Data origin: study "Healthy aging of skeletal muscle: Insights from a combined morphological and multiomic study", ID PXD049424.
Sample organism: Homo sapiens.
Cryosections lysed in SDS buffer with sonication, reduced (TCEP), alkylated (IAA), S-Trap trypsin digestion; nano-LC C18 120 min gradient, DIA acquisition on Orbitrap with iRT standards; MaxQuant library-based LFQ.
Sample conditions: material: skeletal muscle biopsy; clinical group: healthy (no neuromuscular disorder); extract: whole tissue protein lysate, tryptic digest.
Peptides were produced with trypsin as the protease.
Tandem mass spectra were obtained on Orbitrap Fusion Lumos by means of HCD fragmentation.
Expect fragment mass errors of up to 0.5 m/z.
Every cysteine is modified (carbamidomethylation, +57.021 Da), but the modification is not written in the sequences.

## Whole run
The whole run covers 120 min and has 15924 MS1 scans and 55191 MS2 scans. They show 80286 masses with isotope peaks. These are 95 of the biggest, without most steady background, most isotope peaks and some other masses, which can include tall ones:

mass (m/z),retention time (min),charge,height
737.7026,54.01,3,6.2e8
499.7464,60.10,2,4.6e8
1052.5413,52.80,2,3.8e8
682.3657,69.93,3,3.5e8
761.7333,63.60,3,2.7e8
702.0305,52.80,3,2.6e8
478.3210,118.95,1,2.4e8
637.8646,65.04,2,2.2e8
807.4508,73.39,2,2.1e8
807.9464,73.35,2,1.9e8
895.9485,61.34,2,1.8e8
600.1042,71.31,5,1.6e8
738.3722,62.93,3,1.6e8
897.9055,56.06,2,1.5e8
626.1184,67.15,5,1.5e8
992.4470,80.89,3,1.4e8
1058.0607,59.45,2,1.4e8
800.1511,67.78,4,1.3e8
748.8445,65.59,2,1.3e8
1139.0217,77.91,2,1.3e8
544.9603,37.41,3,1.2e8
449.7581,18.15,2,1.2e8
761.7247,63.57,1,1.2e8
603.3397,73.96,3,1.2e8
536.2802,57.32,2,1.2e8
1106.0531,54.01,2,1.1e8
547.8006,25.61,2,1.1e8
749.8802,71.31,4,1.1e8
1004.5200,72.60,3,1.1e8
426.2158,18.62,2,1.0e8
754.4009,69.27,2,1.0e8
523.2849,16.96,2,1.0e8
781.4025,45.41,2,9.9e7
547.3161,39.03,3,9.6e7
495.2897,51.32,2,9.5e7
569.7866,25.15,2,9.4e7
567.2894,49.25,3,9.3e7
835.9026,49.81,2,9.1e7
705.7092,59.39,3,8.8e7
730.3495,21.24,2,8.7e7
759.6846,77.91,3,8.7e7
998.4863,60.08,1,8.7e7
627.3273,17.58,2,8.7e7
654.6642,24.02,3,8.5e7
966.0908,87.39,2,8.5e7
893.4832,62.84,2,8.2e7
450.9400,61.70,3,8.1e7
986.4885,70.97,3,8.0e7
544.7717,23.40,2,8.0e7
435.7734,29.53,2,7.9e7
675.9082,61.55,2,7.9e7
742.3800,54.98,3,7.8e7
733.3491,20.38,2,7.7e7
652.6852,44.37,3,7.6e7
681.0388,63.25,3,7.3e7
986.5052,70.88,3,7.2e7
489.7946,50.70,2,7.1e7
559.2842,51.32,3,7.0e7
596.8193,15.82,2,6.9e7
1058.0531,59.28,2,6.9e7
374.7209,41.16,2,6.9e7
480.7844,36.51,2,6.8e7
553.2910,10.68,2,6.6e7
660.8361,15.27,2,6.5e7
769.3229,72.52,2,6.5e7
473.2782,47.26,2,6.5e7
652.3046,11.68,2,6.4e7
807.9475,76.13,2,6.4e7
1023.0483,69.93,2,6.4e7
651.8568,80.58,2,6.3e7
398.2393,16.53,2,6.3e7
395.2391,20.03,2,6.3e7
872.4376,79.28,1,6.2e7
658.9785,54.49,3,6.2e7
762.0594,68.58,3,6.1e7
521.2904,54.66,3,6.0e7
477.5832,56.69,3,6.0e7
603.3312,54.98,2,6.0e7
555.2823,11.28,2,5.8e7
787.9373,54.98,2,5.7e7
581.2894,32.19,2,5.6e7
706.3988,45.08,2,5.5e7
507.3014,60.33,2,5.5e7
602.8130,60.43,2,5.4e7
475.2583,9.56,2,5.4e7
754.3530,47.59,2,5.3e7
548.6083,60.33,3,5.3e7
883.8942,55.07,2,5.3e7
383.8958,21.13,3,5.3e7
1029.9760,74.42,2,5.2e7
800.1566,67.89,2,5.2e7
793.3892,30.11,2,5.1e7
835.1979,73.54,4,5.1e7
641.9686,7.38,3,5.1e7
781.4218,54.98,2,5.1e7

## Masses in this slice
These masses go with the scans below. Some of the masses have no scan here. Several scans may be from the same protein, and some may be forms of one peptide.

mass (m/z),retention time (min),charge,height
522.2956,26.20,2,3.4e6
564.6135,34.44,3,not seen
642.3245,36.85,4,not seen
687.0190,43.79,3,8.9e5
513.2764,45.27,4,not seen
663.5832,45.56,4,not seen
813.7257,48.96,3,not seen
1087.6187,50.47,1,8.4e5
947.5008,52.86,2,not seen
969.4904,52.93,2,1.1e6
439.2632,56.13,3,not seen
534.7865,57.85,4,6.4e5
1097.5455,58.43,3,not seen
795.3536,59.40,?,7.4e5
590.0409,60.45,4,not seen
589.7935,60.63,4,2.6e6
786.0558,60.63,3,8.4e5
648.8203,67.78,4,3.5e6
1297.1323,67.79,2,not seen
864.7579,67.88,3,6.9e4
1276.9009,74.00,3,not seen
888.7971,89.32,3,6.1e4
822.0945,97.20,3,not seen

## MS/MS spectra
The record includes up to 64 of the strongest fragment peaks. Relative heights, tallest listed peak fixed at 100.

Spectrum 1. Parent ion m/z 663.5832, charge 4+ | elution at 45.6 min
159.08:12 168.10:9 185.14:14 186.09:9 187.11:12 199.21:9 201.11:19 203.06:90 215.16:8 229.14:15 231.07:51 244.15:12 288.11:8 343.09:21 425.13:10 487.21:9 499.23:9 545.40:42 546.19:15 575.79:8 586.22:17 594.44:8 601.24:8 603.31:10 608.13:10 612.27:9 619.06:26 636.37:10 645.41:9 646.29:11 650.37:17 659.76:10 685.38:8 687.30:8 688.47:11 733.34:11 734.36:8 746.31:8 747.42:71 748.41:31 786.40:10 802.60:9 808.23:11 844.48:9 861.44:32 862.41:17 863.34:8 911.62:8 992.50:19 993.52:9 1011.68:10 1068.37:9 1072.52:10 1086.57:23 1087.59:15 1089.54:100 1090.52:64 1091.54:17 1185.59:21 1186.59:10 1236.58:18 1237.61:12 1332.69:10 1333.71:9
Top candidate: TEGGATLTVKDDQVFPMNPPKYDK, 0.95; or TEAGATVTVKDDQVFPMNPPKYDK, 0.05
More than one sequence is compatible with the scan.
From: Myosin-2 (MYH2, Q9UKX2)
Assigned peaks, assuming the first: 203.06 = a2 | 231.07 = b2 | 244.15 = y2-H2O | 288.11 = b3 | 425.13 = y3 | 499.23 = b6-H2O | 545.40 = y9++ | 608.13 = y15+++ | 612.27 = b7-H2O | 619.06 = y10++ | 650.37 = y5 | 746.31 = y19+++ | 747.42 = y6 | 748.41 = y6 iso1 | 861.44 = y7 | 862.41 = y7 iso1 | 911.62 = y15++ | 992.50 = y8 | 993.52 = y8 iso1 | 1011.68 = y17++ | 1068.37 = y18++ | 1072.52 = y9-NH3 | 1089.54 = y9 | 1090.52 = y9 iso1 | 1236.58 = y10 | 1237.61 = y10 iso1

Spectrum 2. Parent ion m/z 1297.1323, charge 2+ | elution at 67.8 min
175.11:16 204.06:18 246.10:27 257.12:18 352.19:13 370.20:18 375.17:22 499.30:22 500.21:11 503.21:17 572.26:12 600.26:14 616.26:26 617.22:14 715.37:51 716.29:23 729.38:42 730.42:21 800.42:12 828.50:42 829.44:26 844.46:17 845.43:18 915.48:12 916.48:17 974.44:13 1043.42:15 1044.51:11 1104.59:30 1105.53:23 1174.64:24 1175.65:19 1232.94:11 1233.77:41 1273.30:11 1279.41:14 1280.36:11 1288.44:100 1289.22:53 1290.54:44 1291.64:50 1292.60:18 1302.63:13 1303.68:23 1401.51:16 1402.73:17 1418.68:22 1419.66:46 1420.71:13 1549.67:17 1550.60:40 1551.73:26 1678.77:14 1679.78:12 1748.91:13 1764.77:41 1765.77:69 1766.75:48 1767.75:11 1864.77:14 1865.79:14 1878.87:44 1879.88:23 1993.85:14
Top candidate: KKLETDISQ(deam)MQGEMEDILQEAR, 0.60; or KKLETDISQMQ(deam)GEMEDILQEAR, 0.25
The fragments leave the site open.
From: Myosin-2 (MYH2, Q9UKX2)
Assigned peaks, assuming the first: 175.11 = y1 | 246.10 = y2 | 257.12 = b2 | 352.19 = b3-H2O | 370.20 = b3 | 375.17 = y3 | 499.30 = b4 | 503.21 = y4 | 600.26 = b5 | 616.26 = y5 | 617.22 = y5 iso1 | 715.37 = b6 | 716.29 = b6 iso1 | 729.38 = y6 | 730.42 = y6 iso1 | 800.42 = a7 | 828.50 = b7 | 829.44 = b7 iso1 | 844.46 = y7 | 915.48 = b8 | 1104.59 = y9 | 1105.53 = y9 iso1 | 1174.64 = b20++ | 1175.65 = b10 | 1288.44 = p-H2O++ | 1290.54 = y11 | 1303.68 = b11 | 1418.68 = y12 | 1549.67 = y13 | 1678.77 = y14 | 1679.78 = y14 iso1 | 1765.77 = y15 | 1766.75 = y15 iso1 | 1864.77 = b16 | 1865.79 = b16 iso1 | 1878.87 = y16 | 1879.88 = y16 iso1 | 1993.85 = y17

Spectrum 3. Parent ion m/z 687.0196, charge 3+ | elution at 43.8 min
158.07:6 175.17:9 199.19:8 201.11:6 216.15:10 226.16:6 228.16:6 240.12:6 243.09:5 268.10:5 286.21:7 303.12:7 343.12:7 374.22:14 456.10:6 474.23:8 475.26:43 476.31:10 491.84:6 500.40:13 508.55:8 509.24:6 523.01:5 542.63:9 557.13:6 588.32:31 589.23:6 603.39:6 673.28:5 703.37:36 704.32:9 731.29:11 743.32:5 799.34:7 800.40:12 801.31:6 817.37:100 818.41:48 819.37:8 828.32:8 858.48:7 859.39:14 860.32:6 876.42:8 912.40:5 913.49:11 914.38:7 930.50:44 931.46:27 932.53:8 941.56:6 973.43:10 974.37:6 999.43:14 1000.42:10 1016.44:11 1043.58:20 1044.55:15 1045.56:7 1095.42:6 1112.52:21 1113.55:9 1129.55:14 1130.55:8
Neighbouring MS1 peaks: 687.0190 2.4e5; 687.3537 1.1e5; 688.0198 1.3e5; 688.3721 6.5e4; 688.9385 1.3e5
Top candidate: SKEEEQQ(deam)RLINDLTAQR, 0.50; or SKEEEQQRLIN(deam)DLTAQR, 0.25; or SKEEEQ(deam)QRLINDLTAQR, 0.15
From: Myosin-2 (MYH2, Q9UKX2)
Assigned peaks, assuming the first: 158.07 = y1-NH3 | 175.17 = y1 | 199.19 = b2-NH3 | 216.15 = b2 | 303.12 = y2 | 374.22 = y3 | 474.23 = b4 | 475.26 = y4 | 476.31 = y4 iso1 | 588.32 = y5 | 589.23 = y5 iso1 | 603.39 = b5 | 703.37 = y6 | 704.32 = y6 iso1 | 731.29 = b6 | 799.34 = y7-H2O | 800.40 = y7-NH3 | 801.31 = y7-NH3 iso1 | 817.37 = y7 | 818.41 = y7 iso1 | 913.49 = y8-NH3 or y15-H2O++ | 930.50 = y8 | 931.46 = y8 iso1 | 999.43 = b8-NH3 | 1000.42 = b8-NH3 iso1 | 1016.44 = b8 | 1043.58 = y9 | 1044.55 = y9 iso1 | 1112.52 = b9-NH3 | 1113.55 = b9-NH3 iso1 | 1129.55 = b9 | 1130.55 = b9 iso1

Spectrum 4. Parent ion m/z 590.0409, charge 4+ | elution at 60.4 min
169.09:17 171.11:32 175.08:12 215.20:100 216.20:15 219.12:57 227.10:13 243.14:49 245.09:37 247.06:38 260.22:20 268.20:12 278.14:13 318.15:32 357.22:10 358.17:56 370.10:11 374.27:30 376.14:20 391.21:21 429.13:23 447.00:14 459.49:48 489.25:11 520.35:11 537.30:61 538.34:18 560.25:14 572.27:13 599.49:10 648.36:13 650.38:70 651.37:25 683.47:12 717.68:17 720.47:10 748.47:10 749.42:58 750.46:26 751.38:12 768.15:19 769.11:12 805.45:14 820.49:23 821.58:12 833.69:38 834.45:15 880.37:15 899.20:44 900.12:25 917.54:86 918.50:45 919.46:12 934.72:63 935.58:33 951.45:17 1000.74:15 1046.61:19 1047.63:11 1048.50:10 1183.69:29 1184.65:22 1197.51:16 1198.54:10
Top candidate: IEDMAMMTHLHEPAVLYNLK picked at isotope +1, 0.60
From: Myosin-2 (MYH2, Q9UKX2) (or a close relative), if the peptide is right
Assigned peaks: 215.20 = a2 | 243.14 = b2 | 260.22 = y2 | 357.22 = y3-NH3 | 358.17 = b3 | 374.27 = y3 | 459.49 = y8++ | 489.25 = b4 | 537.30 = y4 | 538.34 = y4 iso1 | 560.25 = b5 | 650.38 = y5 | 651.37 = y5 iso1 | 717.68 = y12++ | 720.47 = b12++ | 748.47 = y19+++ | 749.42 = y6 | 750.46 = y6 iso1 | 768.15 = y13++ | 820.49 = y7 | 821.58 = y7 iso1 | 833.69 = y14++ | 899.20 = y15++ | 917.54 = y8 | 918.50 = y8 iso1 | 934.72 = y16++ | 1046.61 = y9 | 1047.63 = y9 iso1 | 1183.69 = y10 | 1184.65 = y10 iso1

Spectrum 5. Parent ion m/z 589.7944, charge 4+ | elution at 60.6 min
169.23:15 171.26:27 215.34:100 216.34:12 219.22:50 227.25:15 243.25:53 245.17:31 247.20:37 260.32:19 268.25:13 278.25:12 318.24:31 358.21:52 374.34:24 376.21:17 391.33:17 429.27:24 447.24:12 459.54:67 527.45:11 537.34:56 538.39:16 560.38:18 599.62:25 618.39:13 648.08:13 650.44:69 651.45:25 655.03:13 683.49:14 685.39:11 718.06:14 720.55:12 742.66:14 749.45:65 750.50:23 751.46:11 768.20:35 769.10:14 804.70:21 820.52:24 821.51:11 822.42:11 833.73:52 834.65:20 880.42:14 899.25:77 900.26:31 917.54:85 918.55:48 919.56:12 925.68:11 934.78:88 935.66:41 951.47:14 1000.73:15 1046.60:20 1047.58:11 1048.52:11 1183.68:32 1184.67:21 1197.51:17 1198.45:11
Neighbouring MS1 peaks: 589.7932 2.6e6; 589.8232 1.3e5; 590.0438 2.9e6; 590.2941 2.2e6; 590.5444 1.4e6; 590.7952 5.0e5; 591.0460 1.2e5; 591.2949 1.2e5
Top candidate: IEDMAMMTHLHEPAVLYNLK, 0.99
From: Myosin-2 (MYH2, Q9UKX2) (or a close relative)
Assigned peaks: 243.25 = b2 | 260.32 = y2 | 358.21 = b3 | 374.34 = y3 | 459.54 = y8++ | 537.34 = y4 | 538.39 = y4 iso1 | 560.38 = b5 | 650.44 = y5 | 651.45 = y5 iso1 | 720.55 = b12++ | 749.45 = y6 | 750.50 = y6 iso1 | 768.20 = y13++ | 804.70 = b14++ | 820.52 = y7 | 821.51 = y7 iso1 | 833.73 = y14++ | 899.25 = y15++ | 917.54 = y8 | 918.55 = y8 iso1 | 925.68 = y16-H2O++ | 934.78 = y16++ | 1046.60 = y9 | 1047.58 = y9 iso1 | 1183.68 = y10 | 1184.67 = y10 iso1

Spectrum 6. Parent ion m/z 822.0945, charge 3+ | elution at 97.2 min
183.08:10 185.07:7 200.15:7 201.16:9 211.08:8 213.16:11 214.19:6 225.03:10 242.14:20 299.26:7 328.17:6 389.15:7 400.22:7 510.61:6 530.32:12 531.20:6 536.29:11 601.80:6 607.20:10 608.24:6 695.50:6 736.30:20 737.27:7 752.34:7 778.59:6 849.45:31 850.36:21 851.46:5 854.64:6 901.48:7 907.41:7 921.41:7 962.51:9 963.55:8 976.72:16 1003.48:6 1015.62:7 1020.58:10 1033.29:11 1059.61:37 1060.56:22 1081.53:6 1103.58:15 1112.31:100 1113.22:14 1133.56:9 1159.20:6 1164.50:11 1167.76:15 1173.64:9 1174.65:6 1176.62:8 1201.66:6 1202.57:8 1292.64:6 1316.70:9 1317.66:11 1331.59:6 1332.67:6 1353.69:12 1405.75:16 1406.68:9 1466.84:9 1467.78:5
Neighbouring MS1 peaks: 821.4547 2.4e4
Top candidate: IQGTLEDQIISANPLLEAFGNAK with a sodium ion in place of a proton (+21.982 Da); the site is not settled, 0.90
From: Myosin-2 (MYH2, Q9UKX2)
Assigned peaks: 200.15 = y2-H2O | 201.16 = y2-NH3 | 225.03 = b2-NH3 | 242.14 = b2 | 299.26 = b3 | 389.15 = y4 | 400.22 = b4 | 530.32 = y10++ | 536.29 = y5 | 601.80 = b11-H2O++ | 607.20 = y6 | 736.30 = y7 | 737.27 = y7 iso1 | 849.45 = y8 | 850.36 = y8 iso1 | 901.48 = y17++ | 907.41 = b8 | 962.51 = y9 | 976.72 = y18++ | 1003.48 = b9-NH3 | 1020.58 = b9 | 1033.29 = y19++ | 1059.61 = y10 | 1060.56 = y10 iso1 | 1112.31 = y21++ | 1133.56 = b10 | 1173.64 = y11 | 1174.65 = y11 iso1 | 1202.57 = b11-H2O | 1331.59 = y13 | 1332.67 = y13 iso1 | 1405.75 = b13 | 1406.68 = b13 iso1

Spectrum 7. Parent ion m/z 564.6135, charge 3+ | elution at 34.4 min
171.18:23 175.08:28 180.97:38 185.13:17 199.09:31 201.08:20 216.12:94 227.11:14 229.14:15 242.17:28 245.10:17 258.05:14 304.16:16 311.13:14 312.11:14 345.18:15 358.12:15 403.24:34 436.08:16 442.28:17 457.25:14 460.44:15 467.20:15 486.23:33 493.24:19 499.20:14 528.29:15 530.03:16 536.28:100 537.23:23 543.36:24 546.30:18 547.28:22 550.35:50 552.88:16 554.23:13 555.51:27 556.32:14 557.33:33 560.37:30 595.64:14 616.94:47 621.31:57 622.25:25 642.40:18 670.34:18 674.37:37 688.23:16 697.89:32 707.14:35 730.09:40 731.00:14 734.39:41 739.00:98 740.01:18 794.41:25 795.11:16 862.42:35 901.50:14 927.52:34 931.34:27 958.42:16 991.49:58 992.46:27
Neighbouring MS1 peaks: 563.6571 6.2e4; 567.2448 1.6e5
Top candidate: SQEDLKEQLAM(ox)VER, 0.99
From: Myosin-2 (MYH2, Q9UKX2) (or a close relative)
Assigned peaks: 175.08 = y1 | 199.09 = b2-NH3 | 216.12 = b2 | 304.16 = y2 | 311.13 = y5++ | 345.18 = b3 | 403.24 = y3 | 493.24 = y12+++ | 536.28 = b9++ | 550.35 = y4 | 560.37 = y9++ | 616.94 = y10++ | 621.31 = y5 | 622.25 = y5 iso1 | 674.37 = y11++ | 734.39 = y6 | 739.00 = y12++ | 862.42 = y7 | 958.42 = b8 | 991.49 = y8 | 992.46 = y8 iso1

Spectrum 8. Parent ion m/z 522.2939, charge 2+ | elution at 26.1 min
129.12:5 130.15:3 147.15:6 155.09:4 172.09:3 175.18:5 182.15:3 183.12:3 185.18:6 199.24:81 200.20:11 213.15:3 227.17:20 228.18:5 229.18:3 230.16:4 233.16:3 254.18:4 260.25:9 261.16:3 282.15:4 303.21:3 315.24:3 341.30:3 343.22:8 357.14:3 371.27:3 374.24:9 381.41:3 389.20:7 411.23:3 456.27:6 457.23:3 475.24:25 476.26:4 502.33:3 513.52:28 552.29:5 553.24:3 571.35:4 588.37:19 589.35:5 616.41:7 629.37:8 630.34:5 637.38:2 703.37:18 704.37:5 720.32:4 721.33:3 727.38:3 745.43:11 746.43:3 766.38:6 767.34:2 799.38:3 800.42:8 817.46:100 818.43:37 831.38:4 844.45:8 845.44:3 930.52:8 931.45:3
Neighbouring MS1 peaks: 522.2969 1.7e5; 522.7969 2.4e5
Top candidate: LINDLTAQR, 0.99
From: Myosin-2 (MYH2, Q9UKX2) (or a close relative)
Assigned peaks: 175.18 = y1 | 199.24 = a2 | 227.17 = b2 | 303.21 = y2 | 341.30 = b3 | 374.24 = y3 | 456.27 = b4 | 475.24 = y4 | 476.26 = y4 iso1 | 513.52 = p-H2O++ | 552.29 = b5-NH3 | 571.35 = y5-NH3 | 588.37 = y5 | 589.35 = y5 iso1 | 703.37 = y6 | 704.37 = y6 iso1 | 799.38 = y7-H2O | 800.42 = y7-NH3 | 817.46 = y7 | 818.43 = y7 iso1 | 930.52 = y8 | 931.45 = y8 iso1

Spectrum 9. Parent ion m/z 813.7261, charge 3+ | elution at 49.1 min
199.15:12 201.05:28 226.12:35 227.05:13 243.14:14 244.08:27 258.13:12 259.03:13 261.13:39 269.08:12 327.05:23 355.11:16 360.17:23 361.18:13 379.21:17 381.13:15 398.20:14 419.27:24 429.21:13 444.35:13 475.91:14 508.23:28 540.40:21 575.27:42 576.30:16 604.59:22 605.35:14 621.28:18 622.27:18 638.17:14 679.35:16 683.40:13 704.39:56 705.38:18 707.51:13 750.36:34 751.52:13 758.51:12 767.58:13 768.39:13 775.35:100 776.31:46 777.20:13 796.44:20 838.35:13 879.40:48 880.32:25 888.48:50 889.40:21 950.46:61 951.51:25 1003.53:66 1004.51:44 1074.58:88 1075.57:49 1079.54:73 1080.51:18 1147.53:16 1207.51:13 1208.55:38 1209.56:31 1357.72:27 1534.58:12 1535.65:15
Top candidate: LQHELEEAEER(cit)ADIAESQVNK, 0.99
From: Myosin-2 (MYH2, Q9UKX2) (or a close relative)
Assigned peaks: 243.14 = y2-H2O | 244.08 = y2-NH3 | 261.13 = y2 | 360.17 = y3 | 379.21 = b3 | 475.91 = b8++ | 508.23 = b4 | 540.40 = b9++ | 575.27 = y5 | 576.30 = y5 iso1 | 621.28 = b5 | 683.40 = b11++ | 704.39 = y6 | 705.38 = y6 iso1 | 750.36 = b6 | 751.52 = b6 iso1 | 767.58 = b13-H2O++ | 775.35 = y7 | 879.40 = b7 | 880.32 = b7 iso1 | 888.48 = y8 | 889.40 = y8 iso1 | 950.46 = b8 | 951.51 = b8 iso1 | 1003.53 = y9 | 1004.51 = y9 iso1 | 1074.58 = y10 | 1075.57 = y10 iso1 | 1079.54 = b9 | 1080.51 = b9 iso1 | 1147.53 = b20++ | 1208.55 = b10 | 1209.56 = b10 iso1

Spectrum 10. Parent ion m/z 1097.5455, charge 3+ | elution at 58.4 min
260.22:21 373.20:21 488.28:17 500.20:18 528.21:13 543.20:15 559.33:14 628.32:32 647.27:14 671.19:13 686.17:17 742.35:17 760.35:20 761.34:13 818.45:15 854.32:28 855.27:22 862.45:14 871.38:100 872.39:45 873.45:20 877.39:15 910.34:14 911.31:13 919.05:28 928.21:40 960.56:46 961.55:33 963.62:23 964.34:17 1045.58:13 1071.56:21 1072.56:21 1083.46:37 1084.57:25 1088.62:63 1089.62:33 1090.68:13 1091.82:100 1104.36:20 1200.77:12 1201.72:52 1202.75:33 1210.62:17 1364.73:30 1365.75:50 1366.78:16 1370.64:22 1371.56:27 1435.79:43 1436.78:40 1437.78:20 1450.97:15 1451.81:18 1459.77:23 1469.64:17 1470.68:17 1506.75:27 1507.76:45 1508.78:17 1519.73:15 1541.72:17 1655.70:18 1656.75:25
Top candidate: QREEQAEPDGTEVADKAAYLQSLNSADLLK picked at isotope +1, 0.55; or QREEQAEPDGTEVADKAAYLQ(deam)SLNSADLLK, 0.10
Deamidation and a 13C precursor both add about 1 Da.
From: Myosin-2 (MYH2, Q9UKX2) (or a close relative), if the peptide is right
Assigned peaks, assuming the first: 260.22 = y2 | 373.20 = y3 | 488.28 = y4 | 543.20 = b4 | 559.33 = y5 | 628.32 = y6-H2O | 671.19 = b5 | 742.35 = b6 | 760.35 = y7 | 818.45 = y15++ | 854.32 = b7-NH3 | 871.38 = b7 | 872.39 = b7 iso1 | 919.05 = b17-H2O++ | 928.21 = b17++ | 960.56 = y9 | 961.55 = y9 iso1 | 963.62 = b18++ | 1071.56 = y10-NH3 | 1083.46 = b9 | 1084.57 = b9 iso1 | 1088.62 = y10 | 1089.62 = y10 iso1 | 1104.36 = y21++ | 1201.72 = y11 | 1202.75 = y11 iso1 | 1210.62 = y23++ | 1364.73 = y12 | 1370.64 = b12 | 1435.79 = y13 | 1436.78 = y13 iso1 | 1469.64 = b13 | 1470.68 = b13 iso1 | 1506.75 = y14 or b28-H2O++ | 1655.70 = b15

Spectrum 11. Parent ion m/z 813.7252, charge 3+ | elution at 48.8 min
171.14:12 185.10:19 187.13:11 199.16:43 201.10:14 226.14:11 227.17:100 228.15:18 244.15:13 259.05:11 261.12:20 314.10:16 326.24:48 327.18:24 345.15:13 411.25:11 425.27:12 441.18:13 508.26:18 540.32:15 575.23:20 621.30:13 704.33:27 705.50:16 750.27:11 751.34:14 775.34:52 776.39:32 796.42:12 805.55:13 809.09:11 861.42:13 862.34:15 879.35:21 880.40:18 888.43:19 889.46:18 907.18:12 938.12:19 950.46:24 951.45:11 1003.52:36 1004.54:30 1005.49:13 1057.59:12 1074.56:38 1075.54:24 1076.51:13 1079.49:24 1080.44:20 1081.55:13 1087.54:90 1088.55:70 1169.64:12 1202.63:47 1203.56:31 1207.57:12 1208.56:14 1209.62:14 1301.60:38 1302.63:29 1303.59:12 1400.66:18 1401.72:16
Same precursor as scan 9 and at about the same time. Shared peaks include that scan's b10, y2, y5, y6, y7, y8, y9 and y10.
Top candidate: LQHELEEAEER(cit)ADIAESQVNK, 0.99
From: Myosin-2 (MYH2, Q9UKX2) (or a close relative)
Assigned peaks: 244.15 = y2-NH3 | 261.12 = y2 | 411.25 = y11+++ | 508.26 = b4 | 540.32 = b9++ | 575.23 = y5 | 621.30 = b5 | 704.33 = y6 | 705.50 = y6 iso1 | 750.27 = b6 | 775.34 = y7 | 861.42 = b7-H2O | 862.34 = b7-NH3 | 879.35 = b7 | 888.43 = y8 | 950.46 = b8 | 951.45 = b8 iso1 | 1003.52 = y9 | 1074.56 = y10 | 1075.54 = y10 iso1 | 1079.49 = b9 | 1080.44 = b9 iso1 | 1208.56 = b10

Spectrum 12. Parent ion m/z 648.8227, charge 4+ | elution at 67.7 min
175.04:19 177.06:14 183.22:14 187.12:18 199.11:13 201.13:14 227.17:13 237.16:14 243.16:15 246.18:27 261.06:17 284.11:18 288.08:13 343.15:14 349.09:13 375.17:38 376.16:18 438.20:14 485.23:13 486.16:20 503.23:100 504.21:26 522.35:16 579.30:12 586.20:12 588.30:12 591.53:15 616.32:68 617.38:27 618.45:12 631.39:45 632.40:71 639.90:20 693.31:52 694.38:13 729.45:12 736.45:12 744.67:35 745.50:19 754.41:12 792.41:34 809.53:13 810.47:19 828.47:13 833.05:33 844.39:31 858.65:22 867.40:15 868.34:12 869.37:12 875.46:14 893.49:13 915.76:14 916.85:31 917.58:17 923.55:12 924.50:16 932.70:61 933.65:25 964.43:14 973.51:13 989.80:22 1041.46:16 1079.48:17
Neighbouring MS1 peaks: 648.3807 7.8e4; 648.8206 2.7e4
Top candidate: KKLETDISQMQGEMEDILQEAR, 0.99
From: Myosin-2 (MYH2, Q9UKX2)
Assigned peaks: 175.04 = y1 | 246.18 = y2 | 375.17 = y3 | 485.23 = y4-H2O | 486.16 = y4-NH3 | 503.23 = y4 | 504.21 = y4 iso1 | 522.35 = b9++ | 616.32 = y5 | 617.38 = y5 iso1 | 729.45 = y6 | 744.67 = b13++ | 810.47 = b14++ or b7-H2O | 828.47 = b7 | 844.39 = y7 | 923.55 = b16-H2O++ | 932.70 = b16++ | 973.51 = y8

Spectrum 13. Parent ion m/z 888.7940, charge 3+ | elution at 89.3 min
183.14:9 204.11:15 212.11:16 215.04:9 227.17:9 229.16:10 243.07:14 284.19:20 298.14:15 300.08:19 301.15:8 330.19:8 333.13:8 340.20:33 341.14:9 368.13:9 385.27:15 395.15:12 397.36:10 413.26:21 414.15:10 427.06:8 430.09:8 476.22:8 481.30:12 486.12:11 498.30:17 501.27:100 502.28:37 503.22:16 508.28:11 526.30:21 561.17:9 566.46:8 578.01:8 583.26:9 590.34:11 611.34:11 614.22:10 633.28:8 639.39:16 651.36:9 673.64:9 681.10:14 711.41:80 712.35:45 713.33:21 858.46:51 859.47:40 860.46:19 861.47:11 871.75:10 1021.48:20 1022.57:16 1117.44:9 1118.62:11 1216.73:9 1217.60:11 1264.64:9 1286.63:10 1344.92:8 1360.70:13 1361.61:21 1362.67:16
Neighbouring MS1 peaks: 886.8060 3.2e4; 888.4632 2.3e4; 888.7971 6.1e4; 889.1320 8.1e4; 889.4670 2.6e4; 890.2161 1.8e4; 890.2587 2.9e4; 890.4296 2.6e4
Top candidate: LEGLLLGYGSNVSPN(deam)QYFPLPAEGK, 0.35; or LEGLLLGYGSNVSPNQ(deam)YFPLPAEGK, 0.25; or LEGLLLGYGSNVSPNQYFPLPAEGK picked at isotope +1, 0.15; or LEGLLLGYGSN(deam)VSPNQYFPLPAEGK, 0.15
From: Target of Nesh-SH3 (ABI3BP, Q7Z7G0)
Assigned peaks, assuming the first: 204.11 = y2 | 215.04 = a2 | 243.07 = b2 | 300.08 = b3 | 333.13 = y3 | 385.27 = a4 | 395.15 = b4-H2O | 413.26 = b4 | 498.30 = a5 | 501.27 = y5 | 502.28 = y5 iso1 | 508.28 = b5-H2O | 526.30 = b5 | 614.22 = y6 | 639.39 = b6 | 711.41 = y7 | 712.35 = y7 iso1 | 858.46 = y8 | 1021.48 = y9 | 1022.57 = y9 iso1 | 1216.73 = b12 | 1264.64 = y11 | 1361.61 = y12 | 1362.67 = y12 iso1

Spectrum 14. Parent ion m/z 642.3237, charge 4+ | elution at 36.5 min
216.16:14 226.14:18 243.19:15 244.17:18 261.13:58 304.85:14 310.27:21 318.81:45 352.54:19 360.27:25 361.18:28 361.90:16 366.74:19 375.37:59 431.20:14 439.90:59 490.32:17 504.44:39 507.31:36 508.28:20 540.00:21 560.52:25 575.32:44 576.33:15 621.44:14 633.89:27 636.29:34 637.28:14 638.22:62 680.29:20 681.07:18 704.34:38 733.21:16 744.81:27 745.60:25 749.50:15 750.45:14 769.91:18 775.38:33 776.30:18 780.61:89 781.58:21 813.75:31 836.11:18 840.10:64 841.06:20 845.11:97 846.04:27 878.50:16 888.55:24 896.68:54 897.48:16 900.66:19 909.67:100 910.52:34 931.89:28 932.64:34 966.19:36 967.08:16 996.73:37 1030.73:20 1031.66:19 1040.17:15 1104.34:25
Relative to scan 9, this peptide measures about 127.11 Da heavier. Recurring here: scan 9's y2, y3, y5, y6, y7 and y8.
Top candidate: KLQHELEEAEERADIAESQVNK, 0.99
From: Myosin-2 (MYH2, Q9UKX2) (or a close relative)
Assigned peaks: 261.13 = y2 | 318.81 = b5++ | 360.27 = y3 | 375.37 = b6++ | 439.90 = b7++ | 504.44 = b8++ | 507.31 = b4 | 540.00 = b9++ | 575.32 = y5 | 576.33 = y5 iso1 | 636.29 = b5 | 637.28 = b5 iso1 | 680.29 = y12++ | 704.34 = y6 | 744.81 = y13++ | 749.50 = b6 | 775.38 = y7 | 776.30 = y7 iso1 | 780.61 = y14++ | 813.75 = y21+++ | 840.10 = b14++ | 845.11 = y15++ | 878.50 = b7 | 888.55 = y8 | 896.68 = b15++ | 909.67 = y16++ | 931.89 = b16++ | 966.19 = y17++ | 996.73 = b17++ | 1030.73 = y18++ | 1040.17 = b18++ | 1104.34 = b19++

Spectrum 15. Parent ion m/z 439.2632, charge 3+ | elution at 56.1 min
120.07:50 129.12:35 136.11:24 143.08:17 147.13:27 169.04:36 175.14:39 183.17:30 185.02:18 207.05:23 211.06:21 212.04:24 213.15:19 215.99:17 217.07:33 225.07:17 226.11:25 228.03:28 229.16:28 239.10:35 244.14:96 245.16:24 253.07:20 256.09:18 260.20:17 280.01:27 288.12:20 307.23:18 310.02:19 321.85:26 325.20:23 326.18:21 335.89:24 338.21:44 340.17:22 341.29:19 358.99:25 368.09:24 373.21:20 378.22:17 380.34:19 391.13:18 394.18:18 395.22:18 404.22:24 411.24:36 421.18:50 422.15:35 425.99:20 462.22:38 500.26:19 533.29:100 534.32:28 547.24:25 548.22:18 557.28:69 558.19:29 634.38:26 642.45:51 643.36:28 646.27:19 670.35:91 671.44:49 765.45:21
Top candidate: TRIEGLLAAFPK, 0.99
From: Coatomer subunit delta (ARCN1, P48444)
Assigned peaks: 120.07 = imm(F) | 129.12 = y1-H2O | 147.13 = y1 | 226.11 = y2-H2O | 244.14 = y2 | 335.89 = b6++ | 373.21 = y3-H2O | 380.34 = y7++ | 391.13 = y3 | 462.22 = y4 | 500.26 = b4 | 533.29 = y5 | 534.32 = y5 iso1 | 557.28 = b5 | 558.19 = b5 iso1 | 646.27 = y6 | 670.35 = b6 | 671.44 = b6 iso1 | 765.45 = b7-H2O

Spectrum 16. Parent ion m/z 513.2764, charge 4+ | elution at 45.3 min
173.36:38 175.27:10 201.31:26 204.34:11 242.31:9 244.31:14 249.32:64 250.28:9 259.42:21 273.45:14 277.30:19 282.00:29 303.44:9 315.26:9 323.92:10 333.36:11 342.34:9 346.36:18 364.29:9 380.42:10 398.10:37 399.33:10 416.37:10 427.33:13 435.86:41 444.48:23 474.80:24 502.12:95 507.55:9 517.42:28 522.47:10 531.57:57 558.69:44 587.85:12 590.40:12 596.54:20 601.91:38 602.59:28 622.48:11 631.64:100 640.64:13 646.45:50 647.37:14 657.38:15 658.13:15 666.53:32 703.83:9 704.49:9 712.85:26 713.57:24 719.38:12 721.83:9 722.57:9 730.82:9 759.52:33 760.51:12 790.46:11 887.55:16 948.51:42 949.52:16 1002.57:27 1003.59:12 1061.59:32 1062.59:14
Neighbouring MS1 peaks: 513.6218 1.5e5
Top candidate: IKNAYEESLDQLETLKR, 0.99
From: Myosin-2 (MYH2, Q9UKX2) (or a close relative)
Assigned peaks: 175.27 = y1 | 242.31 = b2 | 259.42 = y4++ | 303.44 = y2 | 323.92 = y5++ | 380.42 = y6++ | 416.37 = y3 | 427.33 = b4 | 502.12 = y8++ | 517.42 = y4 | 558.69 = y9++ | 590.40 = b5 | 601.91 = y10++ | 646.45 = y5 | 647.37 = y5 iso1 | 666.53 = y11++ | 719.38 = b6 | 730.82 = y12++ | 759.52 = y6 | 760.51 = y6 iso1 | 887.55 = y7 | 1002.57 = y8 | 1003.59 = y8 iso1

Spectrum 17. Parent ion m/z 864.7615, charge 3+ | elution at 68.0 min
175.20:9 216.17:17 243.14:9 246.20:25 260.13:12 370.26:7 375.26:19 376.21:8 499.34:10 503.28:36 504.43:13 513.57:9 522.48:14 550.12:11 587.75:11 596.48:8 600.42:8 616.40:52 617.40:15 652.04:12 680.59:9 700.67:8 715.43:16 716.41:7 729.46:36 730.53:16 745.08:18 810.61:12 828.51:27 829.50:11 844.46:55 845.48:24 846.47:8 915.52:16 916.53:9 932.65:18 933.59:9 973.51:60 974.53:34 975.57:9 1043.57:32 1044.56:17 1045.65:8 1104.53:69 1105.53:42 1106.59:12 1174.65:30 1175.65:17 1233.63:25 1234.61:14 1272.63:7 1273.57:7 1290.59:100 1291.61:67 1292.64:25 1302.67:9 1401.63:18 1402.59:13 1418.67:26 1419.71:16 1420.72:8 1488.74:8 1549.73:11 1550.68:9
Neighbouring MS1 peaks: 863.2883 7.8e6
Same neutral mass as scan 12, in a different charge state and at about the same time. The peaks in common include that scan's y1, y2, y3, y4, y5, y6, y7 and y8.
Top candidate: KKLETDISQMQGEMEDILQEAR, 0.99
From: Myosin-2 (MYH2, Q9UKX2)
Assigned peaks: 175.20 = y1 | 246.20 = y2 | 370.26 = b3 | 375.26 = y3 | 499.34 = b4 | 503.28 = y4 | 504.43 = y4 iso1 | 522.48 = b9++ | 587.75 = b10++ | 600.42 = b5 | 616.40 = y5 | 617.40 = y5 iso1 | 652.04 = b11++ | 680.59 = b12++ | 700.67 = y12-H2O++ | 715.43 = b6 | 716.41 = b6 iso1 | 729.46 = y6 | 730.53 = y6 iso1 | 745.08 = b13++ | 810.61 = b14++ | 828.51 = b7 | 829.50 = b7 iso1 | 844.46 = y7 | 845.48 = y7 iso1 | 915.52 = b8 | 916.53 = b8 iso1 | 932.65 = b16++ | 973.51 = y8 | 974.53 = y8 iso1 | 1043.57 = b9 | 1044.56 = b9 iso1 | 1104.53 = y9 | 1105.53 = y9 iso1 | 1174.65 = b10 | 1175.65 = b10 iso1 | 1233.63 = y10 | 1234.61 = y10 iso1 | 1272.63 = y11-H2O | 1273.57 = y11-NH3 | 1290.59 = y11 | 1291.61 = y11 iso1 | 1302.67 = b11 | 1401.63 = y12-NH3 | 1402.59 = y12-NH3 iso1 | 1418.67 = y12 | 1419.71 = y12 iso1 | 1488.74 = b13 | 1549.73 = y13 | 1550.68 = y13 iso1

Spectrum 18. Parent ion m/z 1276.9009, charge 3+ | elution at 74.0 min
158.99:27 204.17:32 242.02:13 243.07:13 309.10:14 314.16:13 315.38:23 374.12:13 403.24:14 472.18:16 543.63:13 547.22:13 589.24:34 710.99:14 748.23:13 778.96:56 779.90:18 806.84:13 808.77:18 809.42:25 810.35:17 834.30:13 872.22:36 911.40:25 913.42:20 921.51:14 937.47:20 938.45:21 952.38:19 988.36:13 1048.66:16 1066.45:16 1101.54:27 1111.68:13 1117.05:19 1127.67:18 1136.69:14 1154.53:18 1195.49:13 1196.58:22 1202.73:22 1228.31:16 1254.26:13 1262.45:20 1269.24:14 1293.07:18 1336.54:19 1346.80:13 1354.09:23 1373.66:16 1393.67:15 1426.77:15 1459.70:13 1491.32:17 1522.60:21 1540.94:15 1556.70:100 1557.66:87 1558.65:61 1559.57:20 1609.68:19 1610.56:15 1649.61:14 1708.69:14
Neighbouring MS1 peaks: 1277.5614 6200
Top candidate: GQGEYSGSWSHGFEVVGGYTWPSGNTYQGYWAQGK picked at isotope +1, 0.45; or GQGEYSGSWSHGFEVVGGYTWPSGNTYQ(deam)GYWAQGK, 0.40
Deamidation and a 13C precursor both add about 1 Da.
From: Junctophilin-1 (JPH1, Q9HDC5)
Assigned peaks, assuming the first: 158.99 = imm(W) | 204.17 = y2 | 314.16 = y3-H2O | 403.24 = y4 | 589.24 = y5 | 748.23 = b8-H2O | 778.96 = y14++ | 809.42 = y7 | 810.35 = y7 iso1 | 872.22 = y15++ | 911.40 = b18++ | 937.47 = y8 | 952.38 = b9 | 1101.54 = y20-H2O++ | 1127.67 = b21-H2O++ | 1136.69 = b21++ | 1459.70 = y13 | 1556.70 = y14 | 1557.66 = y14 iso1

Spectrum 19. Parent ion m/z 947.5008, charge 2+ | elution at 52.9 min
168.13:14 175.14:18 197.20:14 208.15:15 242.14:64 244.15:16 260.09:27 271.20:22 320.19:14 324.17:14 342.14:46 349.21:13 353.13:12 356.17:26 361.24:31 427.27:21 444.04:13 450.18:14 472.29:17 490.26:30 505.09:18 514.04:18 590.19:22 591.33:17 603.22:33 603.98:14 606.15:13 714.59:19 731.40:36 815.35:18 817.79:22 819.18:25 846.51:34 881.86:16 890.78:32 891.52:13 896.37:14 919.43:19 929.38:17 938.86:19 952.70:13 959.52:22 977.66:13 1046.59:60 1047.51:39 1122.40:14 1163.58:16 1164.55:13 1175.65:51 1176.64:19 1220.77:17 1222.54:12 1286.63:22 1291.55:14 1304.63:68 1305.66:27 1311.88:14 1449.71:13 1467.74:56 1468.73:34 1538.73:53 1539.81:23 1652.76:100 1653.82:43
Relative to scan 16, the neutral mass is about 156.09 Da lighter. The peaks in common include scan 16's b2, b4 and b5. Moved by the same mass: scan 16's y3 to 260.09 (y2 here), y4 to 361.24 (y3 here), y5 to 490.26 (y4 here), y6 to 603.22 (y5 here), y7 to 731.40 (y6 here).
Top candidate: IKNAYEESLDQLETLK, 0.90
From: Myosin-2 (MYH2, Q9UKX2) (or a close relative)
Assigned peaks: 242.14 = b2 | 260.09 = y2 | 356.17 = b3 | 361.24 = y3 | 427.27 = b4 | 472.29 = y4-H2O | 490.26 = y4 | 590.19 = b5 | 603.22 = y5 | 731.40 = y6 | 846.51 = y7 | 890.78 = y15++ | 959.52 = y8 | 1046.59 = y9 | 1047.51 = y9 iso1 | 1163.58 = b10 | 1164.55 = b10 iso1 | 1175.65 = y10 | 1176.64 = y10 iso1 | 1286.63 = y11-H2O | 1291.55 = b11 | 1304.63 = y11 | 1305.66 = y11 iso1 | 1449.71 = y12-H2O | 1467.74 = y12 | 1468.73 = y12 iso1 | 1538.73 = y13 | 1539.81 = y13 iso1 | 1652.76 = y14 | 1653.82 = y14 iso1

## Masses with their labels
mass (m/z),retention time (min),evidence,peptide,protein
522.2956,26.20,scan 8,LINDLTAQR,MYH2 (or a close relative)
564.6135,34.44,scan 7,SQEDLKEQLAM(ox)VER,MYH2 (or a close relative)
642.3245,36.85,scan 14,KLQHELEEAEERADIAESQVNK,MYH2 (or a close relative)
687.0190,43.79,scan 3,SKEEEQQ(deam)RLINDLTAQR (uncertain),MYH2
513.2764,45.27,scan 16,IKNAYEESLDQLETLKR,MYH2 (or a close relative)
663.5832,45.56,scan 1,TEGGATLTVKDDQVFPMNPPKYDK,MYH2
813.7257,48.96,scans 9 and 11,LQHELEEAEER(cit)ADIAESQVNK,MYH2 (or a close relative)
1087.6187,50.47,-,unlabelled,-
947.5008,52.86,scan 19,IKNAYEESLDQLETLK,MYH2 (or a close relative)
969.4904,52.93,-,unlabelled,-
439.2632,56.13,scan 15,TRIEGLLAAFPK,ARCN1
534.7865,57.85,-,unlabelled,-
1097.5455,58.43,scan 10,QREEQAEPDGTEVADKAAYLQSLNSADLLK picked at isotope +1 (uncertain),"MYH2 (or a close relative), if the peptide is right"
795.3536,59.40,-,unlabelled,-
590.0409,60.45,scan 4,IEDMAMMTHLHEPAVLYNLK picked at isotope +1 (uncertain),"MYH2 (or a close relative), if the peptide is right"
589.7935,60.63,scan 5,IEDMAMMTHLHEPAVLYNLK,MYH2 (or a close relative)
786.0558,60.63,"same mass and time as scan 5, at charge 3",IEDMAMMTHLHEPAVLYNLK,MYH2 (or a close relative)
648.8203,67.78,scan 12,KKLETDISQMQGEMEDILQEAR,MYH2
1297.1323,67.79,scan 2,KKLETDISQ(deam)MQGEMEDILQEAR (site uncertain),MYH2
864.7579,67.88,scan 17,KKLETDISQMQGEMEDILQEAR,MYH2
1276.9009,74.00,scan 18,GQGEYSGSWSHGFEVVGGYTWPSGNTYQGYWAQGK picked at isotope +1 (uncertain),JPH1
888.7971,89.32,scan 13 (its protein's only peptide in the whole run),LEGLLLGYGSNVSPN(deam)QYFPLPAEGK (modification uncertain),ABI3BP (rests on one peptide)
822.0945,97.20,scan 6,"IQGTLEDQIISANPLLEAFGNAK and a sodium ion in place of a proton (+21.982 Da), position not fixed by the fragments",MYH2

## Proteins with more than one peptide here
- Scans 1, 2, 3, 5, 6, 7, 8, 9, 11, 12, 14, 16, 17 and 19: 11 peptides of Myosin-2 (MYH2, Q9UKX2). These scans cover residues 64-107, 215-237, 1267-1283, 1490-1506, 1669-1682, 1734-1755 and 1904-1925 of its 1941 residues. 7 of the peptides could also come from a close relative. Scans 4 and 10 may belong here too.